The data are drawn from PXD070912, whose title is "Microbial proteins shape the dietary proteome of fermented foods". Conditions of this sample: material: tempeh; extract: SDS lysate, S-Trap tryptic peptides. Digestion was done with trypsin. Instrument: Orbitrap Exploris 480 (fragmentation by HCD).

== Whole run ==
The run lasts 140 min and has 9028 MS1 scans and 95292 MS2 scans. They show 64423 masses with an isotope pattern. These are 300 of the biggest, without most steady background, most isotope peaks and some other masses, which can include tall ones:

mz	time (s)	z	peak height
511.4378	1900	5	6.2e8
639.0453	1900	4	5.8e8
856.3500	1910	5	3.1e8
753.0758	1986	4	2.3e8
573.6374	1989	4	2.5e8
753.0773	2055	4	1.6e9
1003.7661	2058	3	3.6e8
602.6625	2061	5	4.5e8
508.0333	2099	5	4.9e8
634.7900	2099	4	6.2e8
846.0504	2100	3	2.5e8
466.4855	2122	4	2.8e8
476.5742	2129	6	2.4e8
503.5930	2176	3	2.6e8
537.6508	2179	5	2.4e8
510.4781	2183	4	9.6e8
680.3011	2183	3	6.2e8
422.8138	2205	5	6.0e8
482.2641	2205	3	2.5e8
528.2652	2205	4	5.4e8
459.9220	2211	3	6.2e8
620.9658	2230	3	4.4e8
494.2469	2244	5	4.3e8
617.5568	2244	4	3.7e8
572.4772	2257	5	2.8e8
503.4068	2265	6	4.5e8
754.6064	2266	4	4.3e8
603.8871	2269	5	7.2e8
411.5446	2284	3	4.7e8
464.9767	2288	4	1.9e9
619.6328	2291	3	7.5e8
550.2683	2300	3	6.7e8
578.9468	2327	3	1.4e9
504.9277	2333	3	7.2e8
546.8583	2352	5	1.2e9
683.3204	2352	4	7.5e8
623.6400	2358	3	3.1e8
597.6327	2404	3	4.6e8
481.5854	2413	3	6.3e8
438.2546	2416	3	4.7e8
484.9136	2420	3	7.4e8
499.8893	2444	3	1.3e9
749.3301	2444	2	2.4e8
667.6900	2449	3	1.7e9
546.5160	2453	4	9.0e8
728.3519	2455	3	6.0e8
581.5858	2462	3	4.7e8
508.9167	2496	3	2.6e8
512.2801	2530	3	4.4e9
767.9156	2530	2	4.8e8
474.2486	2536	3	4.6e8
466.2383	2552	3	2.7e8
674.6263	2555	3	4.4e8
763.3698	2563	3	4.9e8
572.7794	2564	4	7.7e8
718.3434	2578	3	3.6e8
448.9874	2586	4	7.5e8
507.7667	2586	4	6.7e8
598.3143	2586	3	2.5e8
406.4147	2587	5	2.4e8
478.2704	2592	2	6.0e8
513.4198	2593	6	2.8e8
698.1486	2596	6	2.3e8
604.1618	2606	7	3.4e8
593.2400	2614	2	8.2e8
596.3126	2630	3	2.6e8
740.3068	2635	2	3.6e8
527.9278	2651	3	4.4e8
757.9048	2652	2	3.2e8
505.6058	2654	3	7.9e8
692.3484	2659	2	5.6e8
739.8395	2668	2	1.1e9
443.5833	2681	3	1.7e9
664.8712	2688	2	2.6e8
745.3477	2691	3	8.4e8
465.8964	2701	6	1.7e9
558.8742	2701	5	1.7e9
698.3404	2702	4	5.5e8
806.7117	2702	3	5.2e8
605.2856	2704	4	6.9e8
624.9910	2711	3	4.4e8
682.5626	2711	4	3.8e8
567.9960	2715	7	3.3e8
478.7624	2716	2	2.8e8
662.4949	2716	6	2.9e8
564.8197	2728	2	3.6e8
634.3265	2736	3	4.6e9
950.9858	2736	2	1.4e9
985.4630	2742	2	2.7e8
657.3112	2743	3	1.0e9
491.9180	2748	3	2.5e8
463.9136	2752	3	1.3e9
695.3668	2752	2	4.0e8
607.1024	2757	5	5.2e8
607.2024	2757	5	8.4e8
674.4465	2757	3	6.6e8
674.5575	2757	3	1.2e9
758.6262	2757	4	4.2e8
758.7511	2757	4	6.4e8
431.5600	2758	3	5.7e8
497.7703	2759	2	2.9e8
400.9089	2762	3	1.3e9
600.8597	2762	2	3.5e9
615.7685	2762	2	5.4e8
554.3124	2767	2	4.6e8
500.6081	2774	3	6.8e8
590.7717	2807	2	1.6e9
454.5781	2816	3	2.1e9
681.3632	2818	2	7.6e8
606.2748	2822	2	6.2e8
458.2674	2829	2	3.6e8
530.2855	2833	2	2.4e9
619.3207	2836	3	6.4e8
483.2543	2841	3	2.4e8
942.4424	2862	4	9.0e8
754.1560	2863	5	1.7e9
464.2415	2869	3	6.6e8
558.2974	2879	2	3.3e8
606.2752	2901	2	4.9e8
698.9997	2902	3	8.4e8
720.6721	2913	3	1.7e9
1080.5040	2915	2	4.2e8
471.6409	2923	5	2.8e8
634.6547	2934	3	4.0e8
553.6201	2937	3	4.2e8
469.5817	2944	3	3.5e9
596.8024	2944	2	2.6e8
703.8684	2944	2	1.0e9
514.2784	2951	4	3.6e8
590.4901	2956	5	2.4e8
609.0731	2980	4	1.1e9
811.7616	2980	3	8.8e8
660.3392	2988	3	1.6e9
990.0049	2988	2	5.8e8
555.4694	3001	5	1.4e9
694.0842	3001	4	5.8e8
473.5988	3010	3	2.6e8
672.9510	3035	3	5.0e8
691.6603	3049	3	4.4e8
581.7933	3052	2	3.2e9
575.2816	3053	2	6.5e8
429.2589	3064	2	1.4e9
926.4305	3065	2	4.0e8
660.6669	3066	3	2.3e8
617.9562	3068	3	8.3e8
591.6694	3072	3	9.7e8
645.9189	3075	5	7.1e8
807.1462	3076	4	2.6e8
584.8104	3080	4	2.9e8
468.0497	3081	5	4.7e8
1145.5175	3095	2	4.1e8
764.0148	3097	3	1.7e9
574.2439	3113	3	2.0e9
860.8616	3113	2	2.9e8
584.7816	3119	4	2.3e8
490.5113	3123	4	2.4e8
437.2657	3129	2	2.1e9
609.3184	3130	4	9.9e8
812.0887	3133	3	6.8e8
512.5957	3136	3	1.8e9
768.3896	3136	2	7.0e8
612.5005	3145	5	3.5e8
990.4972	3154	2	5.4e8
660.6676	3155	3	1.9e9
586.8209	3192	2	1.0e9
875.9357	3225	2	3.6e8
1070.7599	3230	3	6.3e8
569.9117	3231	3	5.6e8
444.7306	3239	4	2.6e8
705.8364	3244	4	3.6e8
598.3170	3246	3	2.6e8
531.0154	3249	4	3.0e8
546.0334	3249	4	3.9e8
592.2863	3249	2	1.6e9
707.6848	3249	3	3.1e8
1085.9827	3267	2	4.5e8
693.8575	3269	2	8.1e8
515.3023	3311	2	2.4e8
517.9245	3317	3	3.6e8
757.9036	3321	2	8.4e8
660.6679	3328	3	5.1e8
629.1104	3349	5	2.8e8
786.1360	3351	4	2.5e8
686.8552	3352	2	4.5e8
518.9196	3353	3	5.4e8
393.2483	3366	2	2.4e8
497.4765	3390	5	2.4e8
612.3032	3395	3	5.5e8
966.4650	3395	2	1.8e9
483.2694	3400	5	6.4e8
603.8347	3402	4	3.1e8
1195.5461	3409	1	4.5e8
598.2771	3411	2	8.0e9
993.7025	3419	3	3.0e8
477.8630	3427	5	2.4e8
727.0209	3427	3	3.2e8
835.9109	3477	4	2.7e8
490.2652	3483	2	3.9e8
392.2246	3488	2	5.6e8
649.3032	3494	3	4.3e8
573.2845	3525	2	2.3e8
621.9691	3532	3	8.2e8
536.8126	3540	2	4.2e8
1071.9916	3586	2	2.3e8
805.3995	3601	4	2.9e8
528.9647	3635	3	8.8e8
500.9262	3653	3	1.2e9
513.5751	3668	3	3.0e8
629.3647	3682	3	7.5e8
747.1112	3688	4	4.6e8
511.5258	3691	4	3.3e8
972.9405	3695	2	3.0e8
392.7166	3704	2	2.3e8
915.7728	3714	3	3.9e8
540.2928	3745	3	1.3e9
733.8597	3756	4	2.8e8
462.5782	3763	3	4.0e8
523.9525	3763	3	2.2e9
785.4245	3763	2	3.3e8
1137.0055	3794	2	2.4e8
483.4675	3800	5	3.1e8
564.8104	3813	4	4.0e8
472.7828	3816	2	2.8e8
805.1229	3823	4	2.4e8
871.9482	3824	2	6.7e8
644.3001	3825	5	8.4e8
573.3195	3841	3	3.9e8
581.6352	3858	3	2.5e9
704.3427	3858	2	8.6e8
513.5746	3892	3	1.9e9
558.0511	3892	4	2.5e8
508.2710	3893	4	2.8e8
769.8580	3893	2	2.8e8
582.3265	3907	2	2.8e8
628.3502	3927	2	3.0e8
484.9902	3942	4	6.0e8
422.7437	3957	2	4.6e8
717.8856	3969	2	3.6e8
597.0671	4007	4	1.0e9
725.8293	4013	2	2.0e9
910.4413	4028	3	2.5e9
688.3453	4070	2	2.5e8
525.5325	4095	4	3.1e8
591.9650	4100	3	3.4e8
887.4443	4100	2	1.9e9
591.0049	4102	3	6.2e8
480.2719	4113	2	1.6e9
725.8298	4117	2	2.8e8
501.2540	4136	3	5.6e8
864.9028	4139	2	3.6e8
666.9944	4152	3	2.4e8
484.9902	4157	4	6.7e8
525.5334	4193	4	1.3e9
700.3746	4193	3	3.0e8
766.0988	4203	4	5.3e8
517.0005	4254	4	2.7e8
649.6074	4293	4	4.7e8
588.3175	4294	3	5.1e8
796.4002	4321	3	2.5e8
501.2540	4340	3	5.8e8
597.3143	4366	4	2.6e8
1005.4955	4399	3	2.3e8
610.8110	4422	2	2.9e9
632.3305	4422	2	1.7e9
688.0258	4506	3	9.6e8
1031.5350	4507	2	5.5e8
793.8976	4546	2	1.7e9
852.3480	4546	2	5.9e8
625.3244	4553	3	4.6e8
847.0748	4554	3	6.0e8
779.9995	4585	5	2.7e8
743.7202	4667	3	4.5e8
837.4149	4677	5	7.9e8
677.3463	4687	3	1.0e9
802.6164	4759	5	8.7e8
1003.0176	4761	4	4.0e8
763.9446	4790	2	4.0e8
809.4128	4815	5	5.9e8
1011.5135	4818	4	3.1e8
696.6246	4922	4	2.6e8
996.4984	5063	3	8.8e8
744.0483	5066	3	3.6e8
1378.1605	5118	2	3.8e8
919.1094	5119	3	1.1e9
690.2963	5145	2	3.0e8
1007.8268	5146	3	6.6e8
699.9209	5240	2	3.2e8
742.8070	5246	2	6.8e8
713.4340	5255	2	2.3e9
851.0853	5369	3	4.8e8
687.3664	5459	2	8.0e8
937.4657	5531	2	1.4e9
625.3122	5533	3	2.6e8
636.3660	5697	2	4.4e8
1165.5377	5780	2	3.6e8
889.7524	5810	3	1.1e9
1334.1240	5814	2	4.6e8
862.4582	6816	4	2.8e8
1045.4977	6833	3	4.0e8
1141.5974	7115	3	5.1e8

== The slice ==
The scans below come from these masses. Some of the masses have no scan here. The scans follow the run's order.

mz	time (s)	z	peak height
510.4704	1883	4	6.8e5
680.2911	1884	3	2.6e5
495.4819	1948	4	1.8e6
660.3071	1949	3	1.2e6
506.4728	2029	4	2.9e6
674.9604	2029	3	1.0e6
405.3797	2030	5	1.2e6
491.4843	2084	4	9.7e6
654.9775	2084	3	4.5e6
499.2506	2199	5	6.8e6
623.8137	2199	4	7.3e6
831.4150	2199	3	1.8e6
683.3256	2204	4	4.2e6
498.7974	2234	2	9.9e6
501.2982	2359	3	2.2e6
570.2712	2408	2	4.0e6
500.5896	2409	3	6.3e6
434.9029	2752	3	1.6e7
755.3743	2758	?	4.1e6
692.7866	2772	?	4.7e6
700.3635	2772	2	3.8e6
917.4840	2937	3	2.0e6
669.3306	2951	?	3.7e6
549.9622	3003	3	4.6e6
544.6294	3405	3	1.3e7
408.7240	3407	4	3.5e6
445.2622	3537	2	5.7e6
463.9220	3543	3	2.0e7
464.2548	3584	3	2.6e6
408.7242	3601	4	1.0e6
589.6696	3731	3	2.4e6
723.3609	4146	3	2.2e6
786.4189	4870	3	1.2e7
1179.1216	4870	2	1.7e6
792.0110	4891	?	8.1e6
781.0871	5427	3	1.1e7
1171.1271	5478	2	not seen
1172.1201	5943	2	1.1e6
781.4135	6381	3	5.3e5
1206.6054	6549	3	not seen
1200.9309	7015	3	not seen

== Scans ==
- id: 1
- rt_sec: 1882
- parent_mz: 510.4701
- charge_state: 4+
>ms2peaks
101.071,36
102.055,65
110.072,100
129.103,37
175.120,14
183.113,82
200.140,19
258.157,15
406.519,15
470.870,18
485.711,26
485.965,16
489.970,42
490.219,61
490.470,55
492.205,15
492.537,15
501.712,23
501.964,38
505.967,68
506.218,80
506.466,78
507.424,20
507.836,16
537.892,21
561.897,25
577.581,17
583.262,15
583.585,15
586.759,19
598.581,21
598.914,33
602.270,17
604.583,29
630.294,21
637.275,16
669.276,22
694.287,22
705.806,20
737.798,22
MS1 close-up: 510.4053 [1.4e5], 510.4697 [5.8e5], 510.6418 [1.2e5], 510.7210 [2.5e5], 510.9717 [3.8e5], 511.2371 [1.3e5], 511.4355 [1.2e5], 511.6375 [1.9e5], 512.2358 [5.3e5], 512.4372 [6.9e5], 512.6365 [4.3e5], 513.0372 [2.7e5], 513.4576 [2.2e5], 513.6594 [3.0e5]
Candidate: QVEAHHFC(cam)AHQNEEM(ox)R (fairly high)
Peak annotations: immonium H at 110.072, p-NH3++++ at 506.218, p-NH3++++ 13C at 506.466, p-H2O++++ at 505.967, immonium E at 102.055, a1 at 101.071, y14+++ at 604.583, y11++ at 737.798, y5 at 694.287, y10++ at 669.276, y12+++ at 537.892, y11-CH4SO++ at 705.806, a2 at 200.140, y10-CH4SO++ at 637.275, y2-CH4SO at 258.157, y11+++ 13C at 492.537, y11+++ at 492.205, b10+++ at 406.519, y1 at 175.120

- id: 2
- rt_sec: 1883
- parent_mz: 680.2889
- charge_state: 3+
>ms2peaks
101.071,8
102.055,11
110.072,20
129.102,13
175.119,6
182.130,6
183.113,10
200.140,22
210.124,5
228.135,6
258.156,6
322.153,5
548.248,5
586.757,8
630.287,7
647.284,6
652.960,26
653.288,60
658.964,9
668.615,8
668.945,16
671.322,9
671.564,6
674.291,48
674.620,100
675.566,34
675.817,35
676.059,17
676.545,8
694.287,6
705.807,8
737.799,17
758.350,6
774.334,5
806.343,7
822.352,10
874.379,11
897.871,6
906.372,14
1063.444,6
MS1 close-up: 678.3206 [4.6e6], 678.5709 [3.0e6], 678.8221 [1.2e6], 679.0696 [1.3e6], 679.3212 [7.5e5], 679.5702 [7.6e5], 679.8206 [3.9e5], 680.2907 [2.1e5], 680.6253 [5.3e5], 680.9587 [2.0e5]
The same neutral mass as scan 1, in a different charge state and at about the same time. Shared peaks include scan 1's y1, y5 and y11++.
Candidate: QVEAHHFC(cam)AHQNEEM(ox)R (fairly high)
Peak annotations: p-NH3+++ at 674.620, p-H2O+++ at 674.291, a2 at 200.140, immonium H at 110.072, y11++ at 737.799, y14++ at 906.372, y14-CH4SO++ at 874.379, immonium E at 102.055, y6 at 822.352, p-CH4SO+++ at 658.964, a1 at 101.071, y11-CH4SO++ at 705.807, y5-CH4SO at 630.287, y12++ at 806.343, y2-CH4SO at 258.156, y5 at 694.287, y6-CH4SO at 758.350, y1 at 175.119, b2 at 228.135, b9-NH3 at 1063.444, y14-NH3++ at 897.871, b5-NH3 at 548.248, y12-CH4SO++ at 774.334, y2 at 322.153, b2-H2O at 210.124

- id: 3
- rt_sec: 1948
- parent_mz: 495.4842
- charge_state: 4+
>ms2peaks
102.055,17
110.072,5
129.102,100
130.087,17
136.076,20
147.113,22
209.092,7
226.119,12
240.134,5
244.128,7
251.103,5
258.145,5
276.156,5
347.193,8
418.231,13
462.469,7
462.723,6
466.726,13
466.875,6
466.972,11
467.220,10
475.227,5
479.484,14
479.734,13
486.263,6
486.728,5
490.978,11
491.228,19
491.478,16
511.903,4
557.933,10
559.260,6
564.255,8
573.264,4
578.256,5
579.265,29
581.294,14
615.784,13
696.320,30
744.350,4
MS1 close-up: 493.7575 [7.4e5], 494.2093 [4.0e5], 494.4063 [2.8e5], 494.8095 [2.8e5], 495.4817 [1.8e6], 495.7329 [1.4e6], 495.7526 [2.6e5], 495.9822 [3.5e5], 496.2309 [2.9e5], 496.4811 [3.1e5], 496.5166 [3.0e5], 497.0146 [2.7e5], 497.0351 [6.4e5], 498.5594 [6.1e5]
Candidate: DKTM(ox)EKGGEYKDYAAEK (high)
Peak annotations: y1-H2O at 129.102, y6 at 696.320, y15+++ at 579.265, y1 at 147.113, immonium Y at 136.076, p-NH3++++ at 491.228, immonium E at 102.055, y1-NH3 at 130.087, p-NH3++++ 13C at 491.478, y5 at 581.294, p-CH4SO++++ at 479.484, y16++++ at 466.726, p-CH4SO++++ 13C at 479.734, y4 at 418.231, y11++ at 615.784, b2-H2O at 226.119, p-H2O++++ at 490.978, y3 at 347.193, b2 at 244.128, b12+++ at 466.875, y2-H2O at 258.145, b10++ at 578.256, y2 at 276.156, y13++ at 744.350

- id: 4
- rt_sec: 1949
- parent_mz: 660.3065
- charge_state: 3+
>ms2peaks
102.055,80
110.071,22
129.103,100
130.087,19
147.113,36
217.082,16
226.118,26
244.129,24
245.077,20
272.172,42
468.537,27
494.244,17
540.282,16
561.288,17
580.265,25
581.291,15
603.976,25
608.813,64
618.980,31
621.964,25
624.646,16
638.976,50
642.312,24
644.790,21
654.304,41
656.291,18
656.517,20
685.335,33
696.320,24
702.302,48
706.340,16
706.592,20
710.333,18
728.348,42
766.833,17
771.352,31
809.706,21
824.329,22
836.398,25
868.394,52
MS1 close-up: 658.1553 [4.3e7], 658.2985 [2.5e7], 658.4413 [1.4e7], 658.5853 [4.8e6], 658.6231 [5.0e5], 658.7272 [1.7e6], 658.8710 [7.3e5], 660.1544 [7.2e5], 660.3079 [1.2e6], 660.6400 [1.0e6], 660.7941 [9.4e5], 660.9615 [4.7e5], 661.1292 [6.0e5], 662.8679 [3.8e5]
The same neutral mass as scan 3, in a different charge state and at about the same time. Recurring here: scan 3's b2, y1, y5 and y6.
Candidate: DKTM(ox)EKGGEYKDYAAEK (fairly high)
Peak annotations: y1-H2O at 129.103, immonium E at 102.055, y15++ at 868.394, p-CH4SO+++ at 638.976, p-H2O+++ at 654.304, y1 at 147.113, b2-H2O at 226.118, y16+++ at 621.964, y15-CH4SO++ at 836.398, b2 at 244.129, y6 at 696.320, y1-NH3 at 130.087, y8++ at 494.244, y5 at 581.291

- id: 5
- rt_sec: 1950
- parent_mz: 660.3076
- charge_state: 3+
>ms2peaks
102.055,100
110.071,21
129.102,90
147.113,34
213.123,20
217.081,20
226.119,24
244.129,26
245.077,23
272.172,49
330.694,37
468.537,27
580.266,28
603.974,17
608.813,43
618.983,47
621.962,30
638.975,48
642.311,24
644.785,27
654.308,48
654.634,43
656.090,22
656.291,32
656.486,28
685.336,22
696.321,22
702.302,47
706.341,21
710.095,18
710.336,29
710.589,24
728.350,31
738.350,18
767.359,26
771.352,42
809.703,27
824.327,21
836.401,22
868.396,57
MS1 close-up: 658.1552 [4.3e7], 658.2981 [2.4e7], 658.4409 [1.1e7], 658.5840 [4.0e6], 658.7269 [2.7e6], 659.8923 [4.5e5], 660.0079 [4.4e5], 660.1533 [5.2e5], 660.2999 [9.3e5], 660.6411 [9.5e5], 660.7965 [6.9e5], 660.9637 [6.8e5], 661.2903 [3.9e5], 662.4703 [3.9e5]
The same precursor as scan 4 and at about the same time. The peaks in common include scan 4's b2, y1, y6, y15++ and y16+++.
Candidate: DKTM(ox)EKGGEYKDYAAEK (low)
Peak annotations: immonium E at 102.055, y1-H2O at 129.102, y15++ at 868.396, p-H2O+++ at 654.308, p-CH4SO+++ at 638.975, p-NH3+++ at 654.634, y1 at 147.113, y16+++ at 621.962, b2 at 244.129, b11++ at 642.311, b2-H2O at 226.119, y6 at 696.321, y15-CH4SO++ at 836.401

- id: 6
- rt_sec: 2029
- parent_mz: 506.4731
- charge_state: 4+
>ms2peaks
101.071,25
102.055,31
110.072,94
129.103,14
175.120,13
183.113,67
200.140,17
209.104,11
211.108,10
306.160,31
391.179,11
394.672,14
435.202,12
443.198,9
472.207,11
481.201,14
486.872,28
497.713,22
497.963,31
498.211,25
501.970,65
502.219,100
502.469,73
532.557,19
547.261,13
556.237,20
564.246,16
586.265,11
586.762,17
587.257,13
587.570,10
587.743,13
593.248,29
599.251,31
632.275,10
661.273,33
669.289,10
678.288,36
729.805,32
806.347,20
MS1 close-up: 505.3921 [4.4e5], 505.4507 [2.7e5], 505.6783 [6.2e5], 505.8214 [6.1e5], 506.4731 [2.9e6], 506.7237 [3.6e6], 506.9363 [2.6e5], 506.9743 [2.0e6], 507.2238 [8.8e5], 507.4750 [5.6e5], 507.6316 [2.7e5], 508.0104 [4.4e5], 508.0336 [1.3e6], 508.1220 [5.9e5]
Compared with scan 1, the neutral mass is about 15.99 Da lighter. Recurring here: scan 1's y1. Moved by the same mass, divided by the ion's charge: that scan's y5 to 678.288, y10++ to 661.273, y11++ to 729.805, y11+++ to 486.872, y12+++ to 532.557.
Candidate: QVEAHHFC(cam)AHQNEEMR (high)
Peak annotations: p-NH3++++ at 502.219, immonium H at 110.072, p-NH3++++ 13C at 502.469, p-H2O++++ at 501.970, y5 at 678.288, y10++ at 661.273, y11++ at 729.805, y2 at 306.160, immonium E at 102.055, y14+++ at 599.251, y11+++ at 486.872, a1 at 101.071, y6 at 806.347, y13+++ at 556.237, y12+++ at 532.557, a2 at 200.140, y4 at 564.246, y6-H2O++ at 394.672, y1 at 175.120, b5-H2O at 547.261, y9++ at 587.743, y3 at 435.202, y7++ at 472.207, internal AH at 209.104, y15+++ at 632.275, b2-NH3 at 211.108

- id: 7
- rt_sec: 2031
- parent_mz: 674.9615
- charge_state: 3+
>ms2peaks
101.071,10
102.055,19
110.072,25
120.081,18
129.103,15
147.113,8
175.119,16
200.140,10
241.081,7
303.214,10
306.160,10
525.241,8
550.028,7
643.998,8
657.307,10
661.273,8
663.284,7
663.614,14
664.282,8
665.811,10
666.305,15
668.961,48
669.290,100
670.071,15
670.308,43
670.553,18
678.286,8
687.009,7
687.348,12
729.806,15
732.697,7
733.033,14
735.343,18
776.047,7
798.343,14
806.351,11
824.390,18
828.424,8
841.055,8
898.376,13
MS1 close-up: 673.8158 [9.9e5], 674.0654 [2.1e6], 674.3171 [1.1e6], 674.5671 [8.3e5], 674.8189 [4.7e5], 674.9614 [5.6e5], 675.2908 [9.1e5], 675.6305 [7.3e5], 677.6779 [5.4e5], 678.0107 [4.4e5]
The same neutral mass as scan 6, in a different charge state and at about the same time. Recurring here: that scan's y1, y2, y5, y6, y10++ and y11++.
Candidate: QVEAHHFC(cam)AHQNEEMR (high)
Peak annotations: p-NH3+++ at 669.290, p-H2O+++ at 668.961, immonium H at 110.072, immonium E at 102.055, immonium F at 120.081, y1 at 175.119, y11++ at 729.806, y12++ at 798.343, y14++ at 898.376, y6 at 806.351, a2 at 200.140, y2 at 306.160, a1 at 101.071, b11-H2O++ at 664.282, y5 at 678.286, y10++ at 661.273

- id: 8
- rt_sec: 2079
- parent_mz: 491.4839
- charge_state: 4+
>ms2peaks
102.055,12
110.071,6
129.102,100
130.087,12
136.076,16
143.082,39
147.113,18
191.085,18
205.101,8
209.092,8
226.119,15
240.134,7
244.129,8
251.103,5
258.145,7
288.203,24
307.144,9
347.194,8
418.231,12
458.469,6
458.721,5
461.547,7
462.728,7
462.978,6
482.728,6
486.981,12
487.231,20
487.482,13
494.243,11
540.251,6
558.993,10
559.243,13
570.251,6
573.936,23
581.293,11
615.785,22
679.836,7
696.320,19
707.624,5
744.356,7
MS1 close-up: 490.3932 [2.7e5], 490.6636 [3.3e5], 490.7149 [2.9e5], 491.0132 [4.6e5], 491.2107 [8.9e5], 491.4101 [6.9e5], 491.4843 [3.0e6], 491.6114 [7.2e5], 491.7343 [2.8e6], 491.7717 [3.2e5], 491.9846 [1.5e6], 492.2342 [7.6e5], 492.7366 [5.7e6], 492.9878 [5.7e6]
Compared with scan 4, this peptide measures about 15.99 Da lighter. Shared peaks include scan 4's b2, y1, y5, y6 and y8++.
Candidate: DKTMEKGGEYKDYAAEK (high)
Peak annotations: y1-H2O at 129.102, internal AA at 143.082, y15+++ at 573.936, y11++ at 615.785, p-NH3++++ at 487.231, y6 at 696.320, y1 at 147.113, immonium Y at 136.076, b2-H2O at 226.119, p-NH3++++ 13C at 487.482, immonium E at 102.055, y1-NH3 at 130.087, p-H2O++++ at 486.981, y4 at 418.231, y8++ at 494.243, y5 at 581.293, b2 at 244.129, y3 at 347.194, b12+++ at 461.547, y13++ at 744.356, y2-H2O at 258.145, y16++++ at 462.728, y12++ at 679.836, y14+++ at 540.251, b10++ at 570.251, y16++++ 13C at 462.978

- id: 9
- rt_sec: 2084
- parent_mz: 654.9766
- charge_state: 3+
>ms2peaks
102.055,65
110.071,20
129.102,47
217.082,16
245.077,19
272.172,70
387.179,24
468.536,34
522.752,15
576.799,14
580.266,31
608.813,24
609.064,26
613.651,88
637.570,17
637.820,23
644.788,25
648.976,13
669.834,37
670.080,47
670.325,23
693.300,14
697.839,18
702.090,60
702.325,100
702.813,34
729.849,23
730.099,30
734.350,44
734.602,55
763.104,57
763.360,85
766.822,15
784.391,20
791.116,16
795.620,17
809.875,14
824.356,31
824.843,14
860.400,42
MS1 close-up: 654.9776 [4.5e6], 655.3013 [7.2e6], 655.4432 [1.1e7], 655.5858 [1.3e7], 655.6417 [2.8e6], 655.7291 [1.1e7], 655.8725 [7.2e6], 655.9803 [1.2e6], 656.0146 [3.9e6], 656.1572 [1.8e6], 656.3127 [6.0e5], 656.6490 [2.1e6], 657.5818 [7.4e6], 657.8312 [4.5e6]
Candidate: DKTMEKGGEYKDYAAEK (low)
Peak annotations: immonium E at 102.055, y1-H2O at 129.102, y15++ at 860.400, b7-NH3++ at 387.179, y14++ at 809.875, p-H2O+++ at 648.976

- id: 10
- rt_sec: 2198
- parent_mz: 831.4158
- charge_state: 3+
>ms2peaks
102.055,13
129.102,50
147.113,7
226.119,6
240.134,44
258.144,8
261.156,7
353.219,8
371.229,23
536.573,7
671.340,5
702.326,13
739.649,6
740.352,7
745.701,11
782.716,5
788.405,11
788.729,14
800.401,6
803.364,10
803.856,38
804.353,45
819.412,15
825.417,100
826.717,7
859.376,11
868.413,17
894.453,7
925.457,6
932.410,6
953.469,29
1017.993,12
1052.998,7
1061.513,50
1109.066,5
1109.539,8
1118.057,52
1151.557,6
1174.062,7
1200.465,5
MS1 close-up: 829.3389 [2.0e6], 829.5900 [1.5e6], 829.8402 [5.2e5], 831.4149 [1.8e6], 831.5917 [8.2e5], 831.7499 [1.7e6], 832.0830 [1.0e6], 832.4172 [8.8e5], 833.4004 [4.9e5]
Candidate: EKLSEGLGFKHDQESKESTTNK (fairly high)
Peak annotations: p-H2O+++ at 825.417, y20++ at 1118.057, y19++ at 1061.513, y1-H2O at 129.102, b2-H2O at 240.134, y17++ at 953.469, b3 at 371.229, y15++ at 868.413, a1 at 102.055, y12++ at 702.326, y18++ at 1017.993, y21+++ at 788.405, y20+++ at 745.701, b3-H2O at 353.219, b2 at 258.144, y20-NH3++ at 1109.539, y8 at 894.453, y19-NH3++ at 1052.998, y2 at 261.156, y1 at 147.113, y10 at 1151.557, b12++ at 671.340

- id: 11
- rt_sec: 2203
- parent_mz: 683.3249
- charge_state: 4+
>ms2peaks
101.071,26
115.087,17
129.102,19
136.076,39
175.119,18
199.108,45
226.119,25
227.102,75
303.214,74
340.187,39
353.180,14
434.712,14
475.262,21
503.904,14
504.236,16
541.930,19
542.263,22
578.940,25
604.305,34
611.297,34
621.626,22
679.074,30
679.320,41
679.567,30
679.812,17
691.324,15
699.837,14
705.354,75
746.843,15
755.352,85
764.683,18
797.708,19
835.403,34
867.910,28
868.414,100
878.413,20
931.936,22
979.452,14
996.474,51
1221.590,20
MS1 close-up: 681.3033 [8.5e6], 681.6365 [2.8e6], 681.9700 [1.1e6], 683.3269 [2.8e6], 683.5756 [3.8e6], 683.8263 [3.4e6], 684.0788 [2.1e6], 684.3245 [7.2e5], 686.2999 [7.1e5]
Candidate: YLINAQM(ox)ENGDFPQQEIMGVFNR (very low); YLINAQMENGDFPQQEIM(ox)GVFNR (very low)
The site of the modification is ambiguous.
Peak annotations under the best match: p-NH3++++ 13C at 679.320, immonium Y at 136.076, y10++ at 611.297, p-NH3++++ at 679.074, p-NH3++++ 13C2 at 679.567, y15-NH3++ at 867.910, immonium Q at 101.071, y16-H2O++ at 931.936, y10 at 1221.590, y1 at 175.119, p-NH3++++ 13C3 at 679.812, b8 at 979.452

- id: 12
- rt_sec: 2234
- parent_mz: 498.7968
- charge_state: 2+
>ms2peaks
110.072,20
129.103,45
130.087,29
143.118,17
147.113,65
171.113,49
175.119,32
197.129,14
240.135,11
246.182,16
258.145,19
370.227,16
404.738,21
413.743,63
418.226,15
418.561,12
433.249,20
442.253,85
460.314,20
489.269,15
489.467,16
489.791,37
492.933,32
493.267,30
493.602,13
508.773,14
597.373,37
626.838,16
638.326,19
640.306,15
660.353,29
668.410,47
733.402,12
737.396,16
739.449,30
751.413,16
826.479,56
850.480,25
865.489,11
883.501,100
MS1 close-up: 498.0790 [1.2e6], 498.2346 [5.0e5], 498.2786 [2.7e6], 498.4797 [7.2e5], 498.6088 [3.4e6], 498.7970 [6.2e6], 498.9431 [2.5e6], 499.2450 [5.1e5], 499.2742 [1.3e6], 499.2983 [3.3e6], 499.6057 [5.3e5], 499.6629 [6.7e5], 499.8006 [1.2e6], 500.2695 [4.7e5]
Candidate: LGSAAHTLVK (high)
Peak annotations: y9 at 883.501, y9++ at 442.253, y1 at 147.113, y8++ at 413.743, y8 at 826.479, b2 at 171.113, y6 at 668.410, y1-H2O at 129.103, p-H2O++ at 489.791, y5 at 597.373, y7 at 739.449, y1-NH3 at 130.087, b9 at 850.480, y8-H2O++ at 404.738, immonium H at 110.072, y4 at 460.314, y9-H2O++ at 433.249, b3 at 258.145, b7 at 638.326, a2 at 143.118, b8 at 751.413, y2 at 246.182, y7++ at 370.227, b8-H2O at 733.402, y9-H2O at 865.489, b3-H2O at 240.135

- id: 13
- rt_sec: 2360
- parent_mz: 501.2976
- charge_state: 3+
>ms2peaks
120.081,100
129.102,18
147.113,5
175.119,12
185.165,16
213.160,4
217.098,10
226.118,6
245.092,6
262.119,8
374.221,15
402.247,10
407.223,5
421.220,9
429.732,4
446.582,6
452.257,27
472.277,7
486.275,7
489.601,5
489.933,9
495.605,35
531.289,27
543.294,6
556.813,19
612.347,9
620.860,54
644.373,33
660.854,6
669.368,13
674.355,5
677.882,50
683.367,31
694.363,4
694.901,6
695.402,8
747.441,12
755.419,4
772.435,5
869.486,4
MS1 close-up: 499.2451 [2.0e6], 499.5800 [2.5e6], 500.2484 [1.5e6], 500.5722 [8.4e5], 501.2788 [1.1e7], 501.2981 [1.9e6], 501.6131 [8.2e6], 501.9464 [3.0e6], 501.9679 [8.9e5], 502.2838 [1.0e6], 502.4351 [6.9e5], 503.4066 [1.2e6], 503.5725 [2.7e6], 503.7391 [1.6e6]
Candidate: IVNKDGKPYIQVK (fairly high)
Peak annotations: y1-H2O at 129.102, a2 at 185.165, y6++ at 374.221, y6 at 747.441, y12++ 13C at 695.402, y12++ at 694.901, y1 at 147.113, b2 at 213.160
Likely also present: FNKRSPQLENLR, charge 3, m/z 501.28; its peaks: y1 at 175.119, b2 at 262.119, y3 at 402.247, y4 at 531.289, y5 at 644.373, y6 at 772.435, y7 at 869.486

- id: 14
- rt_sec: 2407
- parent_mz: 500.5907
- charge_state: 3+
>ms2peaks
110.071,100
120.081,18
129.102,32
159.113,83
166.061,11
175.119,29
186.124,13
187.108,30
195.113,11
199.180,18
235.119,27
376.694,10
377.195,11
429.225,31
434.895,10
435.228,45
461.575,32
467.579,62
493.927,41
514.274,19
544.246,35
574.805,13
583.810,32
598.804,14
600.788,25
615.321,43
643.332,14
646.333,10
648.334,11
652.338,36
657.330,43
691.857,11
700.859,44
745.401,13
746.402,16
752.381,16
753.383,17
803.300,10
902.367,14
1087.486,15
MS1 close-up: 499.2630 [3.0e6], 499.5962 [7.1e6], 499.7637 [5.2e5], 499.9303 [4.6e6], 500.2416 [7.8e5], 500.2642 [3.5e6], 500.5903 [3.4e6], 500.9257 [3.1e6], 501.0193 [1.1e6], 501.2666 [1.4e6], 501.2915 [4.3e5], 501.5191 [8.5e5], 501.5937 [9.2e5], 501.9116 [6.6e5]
Candidate: SVLIGKVDC(cam)DEHK (fairly high)
Peak annotations: immonium H at 110.071, a2 at 159.113, y11++ at 657.330, y9++ at 544.246, y1-H2O at 129.102, b2 at 187.108, y10++ at 600.788, y9 at 1087.486, y7 at 902.367, y6 at 803.300

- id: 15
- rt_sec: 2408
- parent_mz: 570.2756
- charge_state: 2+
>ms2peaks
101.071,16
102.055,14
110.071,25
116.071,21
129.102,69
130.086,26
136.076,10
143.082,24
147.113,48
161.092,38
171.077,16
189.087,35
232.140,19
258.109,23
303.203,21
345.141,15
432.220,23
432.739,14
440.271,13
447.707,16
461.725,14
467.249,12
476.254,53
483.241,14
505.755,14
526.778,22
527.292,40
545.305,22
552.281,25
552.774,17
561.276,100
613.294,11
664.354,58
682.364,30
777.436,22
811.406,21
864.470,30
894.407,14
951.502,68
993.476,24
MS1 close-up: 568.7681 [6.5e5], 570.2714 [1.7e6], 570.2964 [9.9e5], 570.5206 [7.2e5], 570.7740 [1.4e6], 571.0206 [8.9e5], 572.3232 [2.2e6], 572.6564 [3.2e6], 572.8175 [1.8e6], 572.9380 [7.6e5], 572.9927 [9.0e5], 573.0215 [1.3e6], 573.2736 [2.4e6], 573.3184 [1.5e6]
Candidate: EAQEHLAEGR (high)
Peak annotations: p-H2O++ at 561.276, y6-H2O at 664.354, y5-H2O at 527.292, y6 at 682.364, immonium H at 110.071, y9-NH3 at 993.476, y4 at 432.220, internal AEG at 258.109, y5 at 545.305, y7 at 811.406, y2 at 232.140, immonium Q at 101.071, y9++ at 505.755, y8-NH3++ at 461.725, a1 at 102.055

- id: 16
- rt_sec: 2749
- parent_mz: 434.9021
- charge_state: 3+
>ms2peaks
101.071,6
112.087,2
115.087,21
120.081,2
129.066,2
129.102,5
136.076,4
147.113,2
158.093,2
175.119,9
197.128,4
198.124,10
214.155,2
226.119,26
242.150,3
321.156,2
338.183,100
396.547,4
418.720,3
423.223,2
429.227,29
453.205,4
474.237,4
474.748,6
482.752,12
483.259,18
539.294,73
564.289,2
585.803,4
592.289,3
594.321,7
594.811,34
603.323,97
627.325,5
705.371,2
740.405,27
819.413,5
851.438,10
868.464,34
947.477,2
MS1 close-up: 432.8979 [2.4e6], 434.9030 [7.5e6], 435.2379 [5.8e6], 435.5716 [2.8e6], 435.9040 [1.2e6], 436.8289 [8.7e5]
Candidate: PQLQNLRDYR (high)
Peak annotations: y2 at 338.183, y9++ at 603.323, y8++ at 539.294, y9-NH3++ at 594.811, p-NH3+++ at 429.227, b2 at 226.119, b8++ at 483.259, y7++ at 482.752, a2 at 198.124, y1 at 175.119, y9-H2O++ at 594.321, b8-NH3++ at 474.748, immonium Q at 101.071, y6-NH3 at 819.413, immonium Y at 136.076, y7-NH3++ at 474.237, y3 at 453.205, y4-NH3 at 592.289, y6++ at 418.720, internal QL at 242.150, y7-NH3 at 947.477, y2-NH3 at 321.156, internal QL-CO at 214.155, y5-NH3 at 705.371, y1-NH3 at 158.093, immonium R-NH3 at 112.087

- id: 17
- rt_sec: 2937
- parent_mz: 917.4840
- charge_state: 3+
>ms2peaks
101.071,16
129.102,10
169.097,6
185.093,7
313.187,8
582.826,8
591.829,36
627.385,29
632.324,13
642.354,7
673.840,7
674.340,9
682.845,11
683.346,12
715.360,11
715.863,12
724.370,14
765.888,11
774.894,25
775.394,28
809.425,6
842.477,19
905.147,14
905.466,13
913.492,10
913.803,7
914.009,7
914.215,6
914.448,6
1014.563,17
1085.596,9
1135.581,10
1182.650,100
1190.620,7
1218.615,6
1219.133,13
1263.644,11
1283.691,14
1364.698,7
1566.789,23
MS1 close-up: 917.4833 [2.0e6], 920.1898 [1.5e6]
Candidate: LAQGPGERPSAAQTTTPATASQPAQALK as its M+2 isotope (fairly high)
Peak annotations: y12 at 1182.650, y12++ at 591.829, y6 at 627.385, b16-NH3++ at 775.394, b16-H2O++ at 774.894, b16 at 1566.789, y8 at 842.477, y10 at 1014.563, immonium Q at 101.071, b15-H2O++ at 724.370, y13 at 1283.691, b13++ at 632.324, b14++ 13C at 683.346, b14++ at 682.845, b13 at 1263.644, b12 at 1135.581, y1-H2O at 129.102, b14-NH3++ at 674.340, y11 at 1085.596, b3 at 313.187, y12-H2O++ at 582.826, b14-H2O++ at 673.840, internal PS at 185.093, y13++ at 642.354, b14 at 1364.698, internal PA at 169.097, y25++ at 1218.615, b8 at 809.425

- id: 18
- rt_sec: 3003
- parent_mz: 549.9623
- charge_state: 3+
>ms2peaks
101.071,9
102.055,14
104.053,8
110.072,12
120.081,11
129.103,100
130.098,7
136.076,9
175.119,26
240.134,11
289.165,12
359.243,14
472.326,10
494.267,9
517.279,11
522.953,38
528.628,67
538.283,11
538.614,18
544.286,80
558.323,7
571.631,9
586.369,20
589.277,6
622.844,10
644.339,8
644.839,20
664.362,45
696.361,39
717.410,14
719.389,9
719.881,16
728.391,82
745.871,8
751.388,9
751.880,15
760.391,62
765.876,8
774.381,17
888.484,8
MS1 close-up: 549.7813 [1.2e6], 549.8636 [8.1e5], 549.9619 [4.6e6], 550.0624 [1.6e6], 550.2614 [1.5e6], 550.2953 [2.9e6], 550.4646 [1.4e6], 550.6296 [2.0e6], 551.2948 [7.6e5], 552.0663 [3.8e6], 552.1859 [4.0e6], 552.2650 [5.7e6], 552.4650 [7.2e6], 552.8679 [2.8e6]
Candidate: KQM(ox)ERELMNLAIR (high)
Peak annotations: y12-CH4SO++ at 728.391, p-NH3+++ at 544.286, p-CH4SO+++ at 528.628, y12++ at 760.391, y11-CH4SO++ at 664.362, y11++ at 696.361, y1 at 175.119, y5 at 586.369, y12-NH3++ at 751.880, immonium E at 102.055, y6 at 717.410, y3 at 359.243, b2-H2O++ at 120.081, b2-NH3 at 240.134, y10++ at 622.844, y4 at 472.326, y12-H2O++ at 751.388, immonium Q at 101.071, immonium M at 104.053, y9++ at 558.323

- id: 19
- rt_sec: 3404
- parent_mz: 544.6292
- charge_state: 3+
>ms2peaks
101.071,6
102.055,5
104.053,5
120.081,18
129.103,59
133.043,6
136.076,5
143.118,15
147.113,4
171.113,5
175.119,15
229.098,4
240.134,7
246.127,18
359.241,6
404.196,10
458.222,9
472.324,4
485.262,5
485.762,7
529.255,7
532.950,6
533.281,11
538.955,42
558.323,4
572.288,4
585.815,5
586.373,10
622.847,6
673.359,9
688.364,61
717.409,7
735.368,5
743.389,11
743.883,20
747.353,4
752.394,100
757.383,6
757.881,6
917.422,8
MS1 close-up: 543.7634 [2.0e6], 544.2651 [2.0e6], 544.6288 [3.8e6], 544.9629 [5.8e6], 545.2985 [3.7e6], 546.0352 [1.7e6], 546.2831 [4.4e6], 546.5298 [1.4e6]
Compared with scan 18, this peptide measures about 16.00 Da lighter. Recurring here: scan 18's y1, y3, y4, y5, y6, y9++ and y10++. Shifted by that mass, divided by the ion's charge: that scan's y11++ to 688.364, y12++ to 752.394.
Candidate: KQMERELMNLAIR (high)
Peak annotations: y12++ at 752.394, y11++ at 688.364, p-NH3+++ at 538.955, y12-NH3++ at 743.883, b2-H2O++ at 120.081, y1 at 175.119, y12-H2O++ at 743.389, y5 at 586.373, y6 at 717.409, b2-NH3 at 240.134, y3 at 359.241, immonium Q at 101.071, y10++ at 622.847, immonium M at 104.053, immonium E at 102.055, y4 at 472.324, y9++ at 558.323

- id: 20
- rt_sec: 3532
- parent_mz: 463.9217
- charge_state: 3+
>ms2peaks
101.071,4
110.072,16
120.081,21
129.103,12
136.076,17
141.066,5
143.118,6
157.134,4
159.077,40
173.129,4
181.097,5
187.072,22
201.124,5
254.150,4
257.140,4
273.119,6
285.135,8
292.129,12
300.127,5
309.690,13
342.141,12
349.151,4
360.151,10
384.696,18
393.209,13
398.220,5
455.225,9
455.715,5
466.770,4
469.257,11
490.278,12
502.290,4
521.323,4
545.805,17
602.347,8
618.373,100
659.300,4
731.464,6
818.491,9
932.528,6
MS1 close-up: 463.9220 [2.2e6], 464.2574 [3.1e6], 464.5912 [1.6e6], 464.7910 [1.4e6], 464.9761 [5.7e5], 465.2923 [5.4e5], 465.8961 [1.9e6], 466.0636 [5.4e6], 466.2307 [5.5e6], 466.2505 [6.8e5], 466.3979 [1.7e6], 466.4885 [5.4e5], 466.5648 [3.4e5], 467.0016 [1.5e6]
Candidate: DAISANSIPAFRK (high)
Peak annotations: y5 at 618.373, a2 at 159.077, b2 at 187.072, immonium F at 120.081, y10++ at 545.805, y5++ at 309.690, y1-H2O at 129.103, internal SANS at 360.151, y7 at 818.491, y11++ at 602.347, y6 at 731.464, internal SAN at 273.119, y8 at 932.528, internal IS at 201.124, y9++ at 502.290, y8++ at 466.770, internal IS-CO at 173.129, y4 at 521.323, b7 at 659.300

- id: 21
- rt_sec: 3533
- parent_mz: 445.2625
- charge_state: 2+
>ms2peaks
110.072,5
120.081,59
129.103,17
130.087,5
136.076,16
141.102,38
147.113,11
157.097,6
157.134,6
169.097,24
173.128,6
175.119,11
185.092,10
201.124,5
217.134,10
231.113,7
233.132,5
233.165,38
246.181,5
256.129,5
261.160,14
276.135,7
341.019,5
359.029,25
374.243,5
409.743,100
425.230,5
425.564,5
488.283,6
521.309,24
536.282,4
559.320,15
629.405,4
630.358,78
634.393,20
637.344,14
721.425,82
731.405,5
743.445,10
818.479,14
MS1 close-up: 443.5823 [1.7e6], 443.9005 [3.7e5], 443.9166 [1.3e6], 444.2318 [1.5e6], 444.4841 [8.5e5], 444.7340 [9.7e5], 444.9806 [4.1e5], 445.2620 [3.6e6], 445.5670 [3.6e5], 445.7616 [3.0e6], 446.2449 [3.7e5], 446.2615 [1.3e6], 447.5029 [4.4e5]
Candidate: APSLFQVK (high)
Peak annotations: y7++ at 409.743, y6 at 721.425, immonium F at 120.081, a2 at 141.102, y4 at 521.309, b2 at 169.097, y5 at 634.393, y1-H2O at 129.103, y7 at 818.479, y4++ at 261.160, y1 at 147.113, internal PS at 185.092, internal FQ at 276.135, internal PS-CO at 157.097, internal SL-CO at 173.128, y2 at 246.181, b3 at 256.129, y3 at 374.243, y1-NH3 at 130.087, internal SL at 201.124

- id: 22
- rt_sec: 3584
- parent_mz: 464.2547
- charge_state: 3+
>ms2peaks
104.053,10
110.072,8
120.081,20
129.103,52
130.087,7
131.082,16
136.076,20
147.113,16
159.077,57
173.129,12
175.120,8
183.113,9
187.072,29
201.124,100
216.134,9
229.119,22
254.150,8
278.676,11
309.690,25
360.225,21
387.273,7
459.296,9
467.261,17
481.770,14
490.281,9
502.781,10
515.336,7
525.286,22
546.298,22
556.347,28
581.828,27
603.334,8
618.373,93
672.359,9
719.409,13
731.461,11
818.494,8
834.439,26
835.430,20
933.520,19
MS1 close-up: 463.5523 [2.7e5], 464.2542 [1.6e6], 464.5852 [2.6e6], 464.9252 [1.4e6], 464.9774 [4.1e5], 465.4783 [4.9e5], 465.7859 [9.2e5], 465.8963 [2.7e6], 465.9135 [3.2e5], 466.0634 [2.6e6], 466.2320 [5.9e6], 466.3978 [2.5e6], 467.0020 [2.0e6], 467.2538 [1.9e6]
Against scan 20, this peptide measures about 1.00 Da heavier. Shared peaks include scan 20's b2, y5, y5++, y6 and y7. Shifted by that mass, divided by the ion's charge: that scan's y8 to 933.520, y8++ to 467.261, y9++ to 502.781, y10++ to 546.298.
Candidate: DAISAN(deam)SIPAFRK (fairly high)
Peak annotations: y5 at 618.373, a2 at 159.077, y1-H2O at 129.103, b2 at 187.072, y5++ at 309.690, y10++ at 546.298, immonium F at 120.081, y8 at 933.520, y8++ at 467.261, y1 at 147.113, y6 at 731.461, y9++ at 502.781, y7 at 818.494, y1-NH3 at 130.087

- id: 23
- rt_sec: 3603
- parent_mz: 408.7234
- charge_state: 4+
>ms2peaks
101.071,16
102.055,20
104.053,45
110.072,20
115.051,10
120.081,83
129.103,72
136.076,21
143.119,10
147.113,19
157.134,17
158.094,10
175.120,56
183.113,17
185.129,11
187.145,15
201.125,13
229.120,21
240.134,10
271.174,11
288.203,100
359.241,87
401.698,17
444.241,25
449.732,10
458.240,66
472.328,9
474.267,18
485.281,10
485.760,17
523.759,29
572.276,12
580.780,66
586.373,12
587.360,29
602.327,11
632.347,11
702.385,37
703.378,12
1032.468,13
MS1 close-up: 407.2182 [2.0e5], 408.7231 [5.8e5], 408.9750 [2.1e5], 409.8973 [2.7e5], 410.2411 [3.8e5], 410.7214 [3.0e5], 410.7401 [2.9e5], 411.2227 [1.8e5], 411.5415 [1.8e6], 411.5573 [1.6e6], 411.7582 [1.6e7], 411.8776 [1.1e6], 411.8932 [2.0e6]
Same neutral mass as scan 19, at another charge, but 3 min later. Recurring here: scan 19's y1, y3, y4 and y5.
Candidate: KQMERELMNLAIR (high)
Peak annotations: y2 at 288.203, y3 at 359.241, b2-H2O++ at 120.081, b9++ at 580.780, b7++ at 458.240, y1 at 175.120, immonium M at 104.053, b8++ at 523.759, immonium E at 102.055, b6++ at 401.698, internal LA-CO at 157.134, immonium Q at 101.071, y5 at 586.373, b9-NH3++ at 572.276, internal LA at 185.129, y2-NH3 at 271.174, y1-NH3 at 158.094, b2-NH3 at 240.134, b7-NH3++ at 449.732, y4 at 472.328

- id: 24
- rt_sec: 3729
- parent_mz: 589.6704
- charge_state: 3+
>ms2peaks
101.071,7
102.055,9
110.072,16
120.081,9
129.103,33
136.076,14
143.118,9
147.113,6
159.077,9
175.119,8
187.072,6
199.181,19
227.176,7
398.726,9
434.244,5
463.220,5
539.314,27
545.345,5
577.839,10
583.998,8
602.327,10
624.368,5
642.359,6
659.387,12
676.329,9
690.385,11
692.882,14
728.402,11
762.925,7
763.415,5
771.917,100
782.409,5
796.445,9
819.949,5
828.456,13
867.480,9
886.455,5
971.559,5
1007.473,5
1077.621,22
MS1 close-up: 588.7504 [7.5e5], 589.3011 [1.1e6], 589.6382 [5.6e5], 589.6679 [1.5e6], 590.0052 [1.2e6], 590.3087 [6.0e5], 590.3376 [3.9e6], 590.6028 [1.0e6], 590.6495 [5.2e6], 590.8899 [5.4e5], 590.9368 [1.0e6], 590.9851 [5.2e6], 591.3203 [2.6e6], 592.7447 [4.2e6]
Candidate: KDYLAVPIAHNVSLAR (high)
Peak annotations: y10++ at 539.314, y10 at 1077.621, immonium H at 110.072, immonium Y at 136.076, y6 at 659.387, b6 at 690.385, y7++ at 398.726, y7 at 796.445, y8 at 867.480, p-NH3+++ at 583.998, y1 at 175.119, y6-NH3 at 642.359, y8++ at 434.244, internal DYLA at 463.220, b9 at 971.559, y15++ at 819.949, y12++ at 624.368, y5 at 545.345

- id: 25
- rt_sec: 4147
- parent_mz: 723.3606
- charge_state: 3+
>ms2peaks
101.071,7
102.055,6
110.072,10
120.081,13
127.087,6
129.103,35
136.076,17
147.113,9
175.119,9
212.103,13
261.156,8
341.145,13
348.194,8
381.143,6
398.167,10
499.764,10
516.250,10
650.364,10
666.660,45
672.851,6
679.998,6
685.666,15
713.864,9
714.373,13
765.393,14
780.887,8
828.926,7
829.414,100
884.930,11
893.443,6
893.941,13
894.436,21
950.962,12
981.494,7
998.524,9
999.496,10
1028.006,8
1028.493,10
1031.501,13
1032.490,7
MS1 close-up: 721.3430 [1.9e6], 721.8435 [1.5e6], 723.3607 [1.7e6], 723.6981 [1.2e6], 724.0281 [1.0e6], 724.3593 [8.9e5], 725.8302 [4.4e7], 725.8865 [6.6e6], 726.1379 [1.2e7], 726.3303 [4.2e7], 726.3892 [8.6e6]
Candidate: IGPNEPSELSIHEN(deam)AYGLAR (high)
Peak annotations: y15++ at 829.414, y18+++ at 666.660, y8 at 894.436, immonium Y at 136.076, y19+++ at 685.666, y7 at 765.393, internal PN at 212.103, y16++ at 893.941, y9 at 1031.501, internal PNE at 341.145, y17++ at 950.962, y16-H2O++ at 884.930, immonium H at 110.072, internal GPNE at 398.167, y18++ at 999.496, y9++ at 516.250, y6 at 650.364, y1 at 175.119, y19++ at 1028.006, y14++ at 780.887, y12++ at 672.851, immonium E at 102.055

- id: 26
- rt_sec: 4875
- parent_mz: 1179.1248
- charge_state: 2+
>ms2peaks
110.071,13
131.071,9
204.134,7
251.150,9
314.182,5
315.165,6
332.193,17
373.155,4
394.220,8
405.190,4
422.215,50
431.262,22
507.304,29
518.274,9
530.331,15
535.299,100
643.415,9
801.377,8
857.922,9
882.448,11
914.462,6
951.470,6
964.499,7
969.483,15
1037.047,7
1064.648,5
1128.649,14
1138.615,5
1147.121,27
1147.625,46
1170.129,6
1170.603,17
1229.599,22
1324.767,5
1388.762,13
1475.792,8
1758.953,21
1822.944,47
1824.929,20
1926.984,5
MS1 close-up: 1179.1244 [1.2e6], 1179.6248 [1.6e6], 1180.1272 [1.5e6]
Candidate: NGLHLPSYSPYPQM(ox)IIVVQGK (high)
Peak annotations: b5 at 535.299, b4 at 422.215, y16 at 1822.944, p-CH4SO++ 13C at 1147.625, a5 at 507.304, p-CH4SO++ at 1147.121, b11 at 1229.599, y4 at 431.262, y16-CH4SO at 1758.953, p-NH3++ at 1170.603, y3 at 332.193, y5 at 530.331, b9 at 969.483, y10 at 1128.649, immonium H at 110.071, y12 at 1388.762, b8 at 882.448, b5-NH3 at 518.274, y6 at 643.415, b15++ at 857.922, internal LH at 251.150, y13 at 1475.792, a4 at 394.220, b14++ at 801.377, y2 at 204.134, y18++ at 1037.047, b16++ at 914.462, y3-NH3 at 315.165, b9-H2O at 951.470, y10-CH4SO at 1064.648, y3-H2O at 314.182, y12-CH4SO at 1324.767, b17 at 1926.984, b4-NH3 at 405.190, internal PQM(ox) at 373.155

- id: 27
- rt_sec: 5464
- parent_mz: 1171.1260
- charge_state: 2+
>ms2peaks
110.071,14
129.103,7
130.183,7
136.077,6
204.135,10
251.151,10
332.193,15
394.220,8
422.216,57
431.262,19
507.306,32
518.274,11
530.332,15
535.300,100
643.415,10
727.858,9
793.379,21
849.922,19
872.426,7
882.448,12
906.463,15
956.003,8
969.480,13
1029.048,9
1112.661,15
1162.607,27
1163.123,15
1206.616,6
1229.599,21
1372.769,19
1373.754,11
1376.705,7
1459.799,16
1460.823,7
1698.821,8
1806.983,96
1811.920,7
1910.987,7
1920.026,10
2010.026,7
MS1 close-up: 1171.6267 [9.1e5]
Against scan 26, the neutral mass is about 16.00 Da lighter. Shared peaks include scan 26's b8, b9, b11, y2, y3, y4, y5 and y6. Shifted by that mass, divided by the ion's charge: scan 26's b14++ to 793.379, b15++ to 849.922, b16++ to 906.463, b17 to 1910.987, y10 to 1112.661.
Candidate: NGLHLPSYSPYPQMIIVVQGK (high)
Peak annotations: b5 at 535.300, b4 at 422.216, a5 at 507.306, p-NH3++ at 1162.607, b11 at 1229.599, b14++ at 793.379, b15++ at 849.922, y12 at 1372.769, y4 at 431.262, y13 at 1459.799, y10 at 1112.661, y3 at 332.193, b16++ at 906.463, y5 at 530.332, immonium H at 110.071, b9 at 969.480, b8 at 882.448, b5-NH3 at 518.274, y6 at 643.415, internal LH at 251.151, y2 at 204.135, y17 at 1920.026, b13++ at 727.858, y18++ at 1029.048, b17++ at 956.003, a4 at 394.220, b15 at 1698.821, b17 at 1910.987, b16 at 1811.920, y1-H2O at 129.103, immonium Y at 136.077

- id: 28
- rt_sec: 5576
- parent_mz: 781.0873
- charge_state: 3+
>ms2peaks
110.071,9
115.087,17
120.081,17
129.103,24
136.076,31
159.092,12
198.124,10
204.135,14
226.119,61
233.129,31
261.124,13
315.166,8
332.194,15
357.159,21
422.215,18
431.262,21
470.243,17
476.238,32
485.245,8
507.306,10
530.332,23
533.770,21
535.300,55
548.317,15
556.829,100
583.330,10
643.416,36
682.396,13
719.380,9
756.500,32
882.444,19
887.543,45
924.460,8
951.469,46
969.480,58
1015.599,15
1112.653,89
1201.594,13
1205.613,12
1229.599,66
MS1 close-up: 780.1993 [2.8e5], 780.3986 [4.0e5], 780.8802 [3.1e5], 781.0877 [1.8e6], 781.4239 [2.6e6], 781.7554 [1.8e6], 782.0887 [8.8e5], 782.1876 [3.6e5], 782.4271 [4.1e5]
The same neutral mass as scan 27, in a different charge state, but 2 min later. Recurring here: scan 27's b9, b11, y2, y3, y4, y5, y6 and y10.
Candidate: NGLHLPSYSPYPQMIIVVQGK (high)
Peak annotations: y10++ at 556.829, y10 at 1112.653, b11 at 1229.599, internal PQ at 226.119, b9 at 969.480, b5 at 535.300, b9-H2O at 951.469, y8 at 887.543, y6 at 643.416, y7 at 756.500, b9-H2O++ at 476.238, internal PY-CO at 233.129, immonium Y at 136.076, y1-H2O at 129.103, y5 at 530.332, b10++ at 533.770, y4 at 431.262, internal PQM at 357.159, b8 at 882.444, b4 at 422.215, internal PQMI at 470.243, y9 at 1015.599, y10-NH3++ at 548.317, y3 at 332.194, y2 at 204.135, internal PY at 261.124, internal PQMIIV at 682.396, internal PQ-CO at 198.124, a5 at 507.306, internal PQMII at 583.330, b7 at 719.380, immonium H at 110.071, y3-NH3 at 315.166, b9++ at 485.245

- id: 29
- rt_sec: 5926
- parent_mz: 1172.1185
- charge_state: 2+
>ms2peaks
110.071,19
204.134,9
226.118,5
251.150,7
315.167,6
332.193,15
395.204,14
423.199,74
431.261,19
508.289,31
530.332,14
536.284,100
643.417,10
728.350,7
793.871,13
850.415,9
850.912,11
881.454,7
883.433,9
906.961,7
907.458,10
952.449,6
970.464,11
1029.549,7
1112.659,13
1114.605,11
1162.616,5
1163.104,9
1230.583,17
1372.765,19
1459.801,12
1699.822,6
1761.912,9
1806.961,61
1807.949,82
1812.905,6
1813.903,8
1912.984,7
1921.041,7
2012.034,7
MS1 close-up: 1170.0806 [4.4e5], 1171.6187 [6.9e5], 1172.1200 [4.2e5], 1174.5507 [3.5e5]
Candidate: N(deam)GLHLPSYSPYPQMIIVVQGK as its M+1 isotope (fairly high)
Peak annotations: b5 at 536.284, b4 at 423.199, y16 at 1806.961, a5 at 508.289, y4 at 431.261, immonium H at 110.071, y12 at 1372.765, b11 at 1230.583, y3 at 332.193, y5 at 530.332, a4 at 395.204, b14++ at 793.871, y10 at 1112.659, y13 at 1459.801, b9 at 970.464, b15++ 13C at 850.912, b16++ 13C at 907.458, y6 at 643.417, p-NH3++ at 1163.104, b15++ at 850.415, b8 at 883.433, y2 at 204.134, b16 13C at 1813.903, b16++ at 906.961, internal LH at 251.150, b13++ at 728.350, b16 at 1812.905, b9-H2O at 952.449, b15 at 1699.822, y3-NH3 at 315.167, internal PQ at 226.118, p-H2O++ at 1162.616

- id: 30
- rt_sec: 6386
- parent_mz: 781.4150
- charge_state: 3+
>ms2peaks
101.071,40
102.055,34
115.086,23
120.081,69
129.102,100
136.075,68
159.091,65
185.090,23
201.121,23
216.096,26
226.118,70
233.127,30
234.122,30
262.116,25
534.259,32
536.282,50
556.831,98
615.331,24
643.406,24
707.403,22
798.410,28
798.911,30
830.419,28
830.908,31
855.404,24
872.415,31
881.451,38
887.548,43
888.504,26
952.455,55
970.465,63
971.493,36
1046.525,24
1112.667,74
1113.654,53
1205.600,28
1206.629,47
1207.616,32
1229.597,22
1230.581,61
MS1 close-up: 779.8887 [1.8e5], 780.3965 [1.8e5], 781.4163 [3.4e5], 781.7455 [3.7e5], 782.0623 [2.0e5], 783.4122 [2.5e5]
Compared with scan 28, the neutral mass is about 0.98 Da heavier. The peaks in common include that scan's y6, y8, y10 and y10++. Shifted by that mass, divided by the ion's charge: that scan's b5 to 536.282, b9 to 970.465, b10++ to 534.259, b11 to 1230.581.
Candidate: N(deam)GLHLPSYSPYPQMIIVVQGK (fairly high)
Peak annotations: y1-H2O at 129.102, y10++ at 556.831, y10 at 1112.667, immonium Y at 136.075, b9 at 970.465, b11 at 1230.581, b9-H2O at 952.455, b5 at 536.282, y8 at 887.548, immonium Q at 101.071, b10++ at 534.259, b6-H2O at 615.331, y6 at 643.406

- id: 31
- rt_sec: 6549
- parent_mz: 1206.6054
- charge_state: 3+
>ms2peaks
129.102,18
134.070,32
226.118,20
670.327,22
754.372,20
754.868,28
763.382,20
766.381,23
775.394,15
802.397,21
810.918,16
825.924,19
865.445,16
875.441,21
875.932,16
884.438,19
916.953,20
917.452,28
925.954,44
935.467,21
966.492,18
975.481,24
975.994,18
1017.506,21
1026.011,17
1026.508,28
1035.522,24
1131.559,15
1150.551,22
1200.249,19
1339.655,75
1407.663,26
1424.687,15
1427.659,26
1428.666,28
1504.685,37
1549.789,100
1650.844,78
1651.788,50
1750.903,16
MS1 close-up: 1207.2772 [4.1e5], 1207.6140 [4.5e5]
Candidate: QPQGPKPGFMVEGATLETVTPIPYDVVNDLKGGY (fairly high)
Peak annotations: y14 at 1549.789, y15 at 1650.844, y12 at 1339.655, b18-H2O++ at 925.954, y17-NH3++ at 917.452, b15-NH3++ at 754.868, b20-NH3++ at 1026.508, b14-NH3 at 1407.663, b19-H2O++ at 975.481, y7 at 766.381, b11-NH3 at 1150.551, y12++ at 670.327, y16++ at 875.441, b15-H2O++ at 754.372, b15++ at 763.382, b2 at 226.118, y15++ at 825.924, b17++ at 884.438, b19-NH3++ at 975.994, b20-H2O++ at 1026.011, y8 at 865.445, b16-H2O++ at 810.918, b17-NH3++ at 875.932, b14 at 1424.687, b22-NH3++ at 1131.559, y14++ at 775.394

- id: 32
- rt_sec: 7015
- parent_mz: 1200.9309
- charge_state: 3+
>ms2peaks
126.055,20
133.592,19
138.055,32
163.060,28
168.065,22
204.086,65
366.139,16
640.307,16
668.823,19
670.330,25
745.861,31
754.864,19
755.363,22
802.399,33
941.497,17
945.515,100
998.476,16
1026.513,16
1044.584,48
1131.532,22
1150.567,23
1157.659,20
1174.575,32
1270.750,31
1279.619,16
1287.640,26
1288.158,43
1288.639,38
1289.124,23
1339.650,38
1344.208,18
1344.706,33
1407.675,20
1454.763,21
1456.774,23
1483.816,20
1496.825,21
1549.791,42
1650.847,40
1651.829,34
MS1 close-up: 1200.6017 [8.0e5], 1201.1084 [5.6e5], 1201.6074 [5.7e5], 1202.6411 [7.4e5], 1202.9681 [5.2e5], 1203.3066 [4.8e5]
Against scan 31, the neutral mass is about 17.02 Da lighter. Shared peaks include scan 31's y12, y12++, y14 and y15. Moved by the same mass, divided by the ion's charge: scan 31's b14 to 1407.675, b15++ to 754.864.
Candidate: (pyro)-QPQGPKPGFMVEGATLETVTPIPYDVVNDLKGGY (low)
Peak annotations: y14 at 1549.791, y15 at 1650.847, y12 at 1339.650, b16-H2O++ at 802.399, b15-H2O++ at 745.861, y12++ at 670.330, b11 at 1150.567, b15++ 13C at 755.363, b14 at 1407.675, b13++ at 668.823, b15++ at 754.864, b12++ at 640.307, b12 at 1279.619, b20++ at 1026.513

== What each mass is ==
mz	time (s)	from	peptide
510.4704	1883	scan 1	QVEAHHFC(cam)AHQNEEM(ox)R
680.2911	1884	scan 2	QVEAHHFC(cam)AHQNEEM(ox)R
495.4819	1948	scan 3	DKTM(ox)EKGGEYKDYAAEK
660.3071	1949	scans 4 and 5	DKTM(ox)EKGGEYKDYAAEK
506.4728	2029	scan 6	QVEAHHFC(cam)AHQNEEMR
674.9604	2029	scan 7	QVEAHHFC(cam)AHQNEEMR
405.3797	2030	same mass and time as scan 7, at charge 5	QVEAHHFC(cam)AHQNEEMR
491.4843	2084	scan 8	DKTMEKGGEYKDYAAEK
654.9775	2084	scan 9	DKTMEKGGEYKDYAAEK (uncertain)
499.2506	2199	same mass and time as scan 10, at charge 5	EKLSEGLGFKHDQESKESTTNK
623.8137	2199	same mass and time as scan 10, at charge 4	EKLSEGLGFKHDQESKESTTNK
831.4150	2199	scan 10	EKLSEGLGFKHDQESKESTTNK
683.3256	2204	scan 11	YLINAQM(ox)ENGDFPQQEIMGVFNR (only a guess)
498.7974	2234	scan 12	LGSAAHTLVK
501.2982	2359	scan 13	IVNKDGKPYIQVK
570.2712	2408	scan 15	EAQEHLAEGR
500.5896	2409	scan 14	SVLIGKVDC(cam)DEHK
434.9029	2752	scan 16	PQLQNLRDYR
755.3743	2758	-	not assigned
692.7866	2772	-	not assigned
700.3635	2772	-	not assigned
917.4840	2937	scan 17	LAQGPGERPSAAQTTTPATASQPAQALK as its M+2 isotope
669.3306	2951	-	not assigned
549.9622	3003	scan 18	KQM(ox)ERELMNLAIR
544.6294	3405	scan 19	KQMERELMNLAIR
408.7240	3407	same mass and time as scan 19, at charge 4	KQMERELMNLAIR
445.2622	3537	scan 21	APSLFQVK
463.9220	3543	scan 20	DAISANSIPAFRK
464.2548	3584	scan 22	DAISAN(deam)SIPAFRK
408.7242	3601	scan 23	KQMERELMNLAIR
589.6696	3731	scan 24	KDYLAVPIAHNVSLAR
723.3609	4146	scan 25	IGPNEPSELSIHEN(deam)AYGLAR
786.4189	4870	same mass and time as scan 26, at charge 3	NGLHLPSYSPYPQM(ox)IIVVQGK
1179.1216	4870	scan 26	NGLHLPSYSPYPQM(ox)IIVVQGK
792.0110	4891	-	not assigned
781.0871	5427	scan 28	NGLHLPSYSPYPQMIIVVQGK
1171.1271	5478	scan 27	NGLHLPSYSPYPQMIIVVQGK
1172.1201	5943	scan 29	N(deam)GLHLPSYSPYPQMIIVVQGK as its M+1 isotope
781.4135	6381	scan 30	N(deam)GLHLPSYSPYPQMIIVVQGK
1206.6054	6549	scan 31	QPQGPKPGFMVEGATLETVTPIPYDVVNDLKGGY
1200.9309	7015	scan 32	(pyro)-QPQGPKPGFMVEGATLETVTPIPYDVVNDLKGGY (uncertain)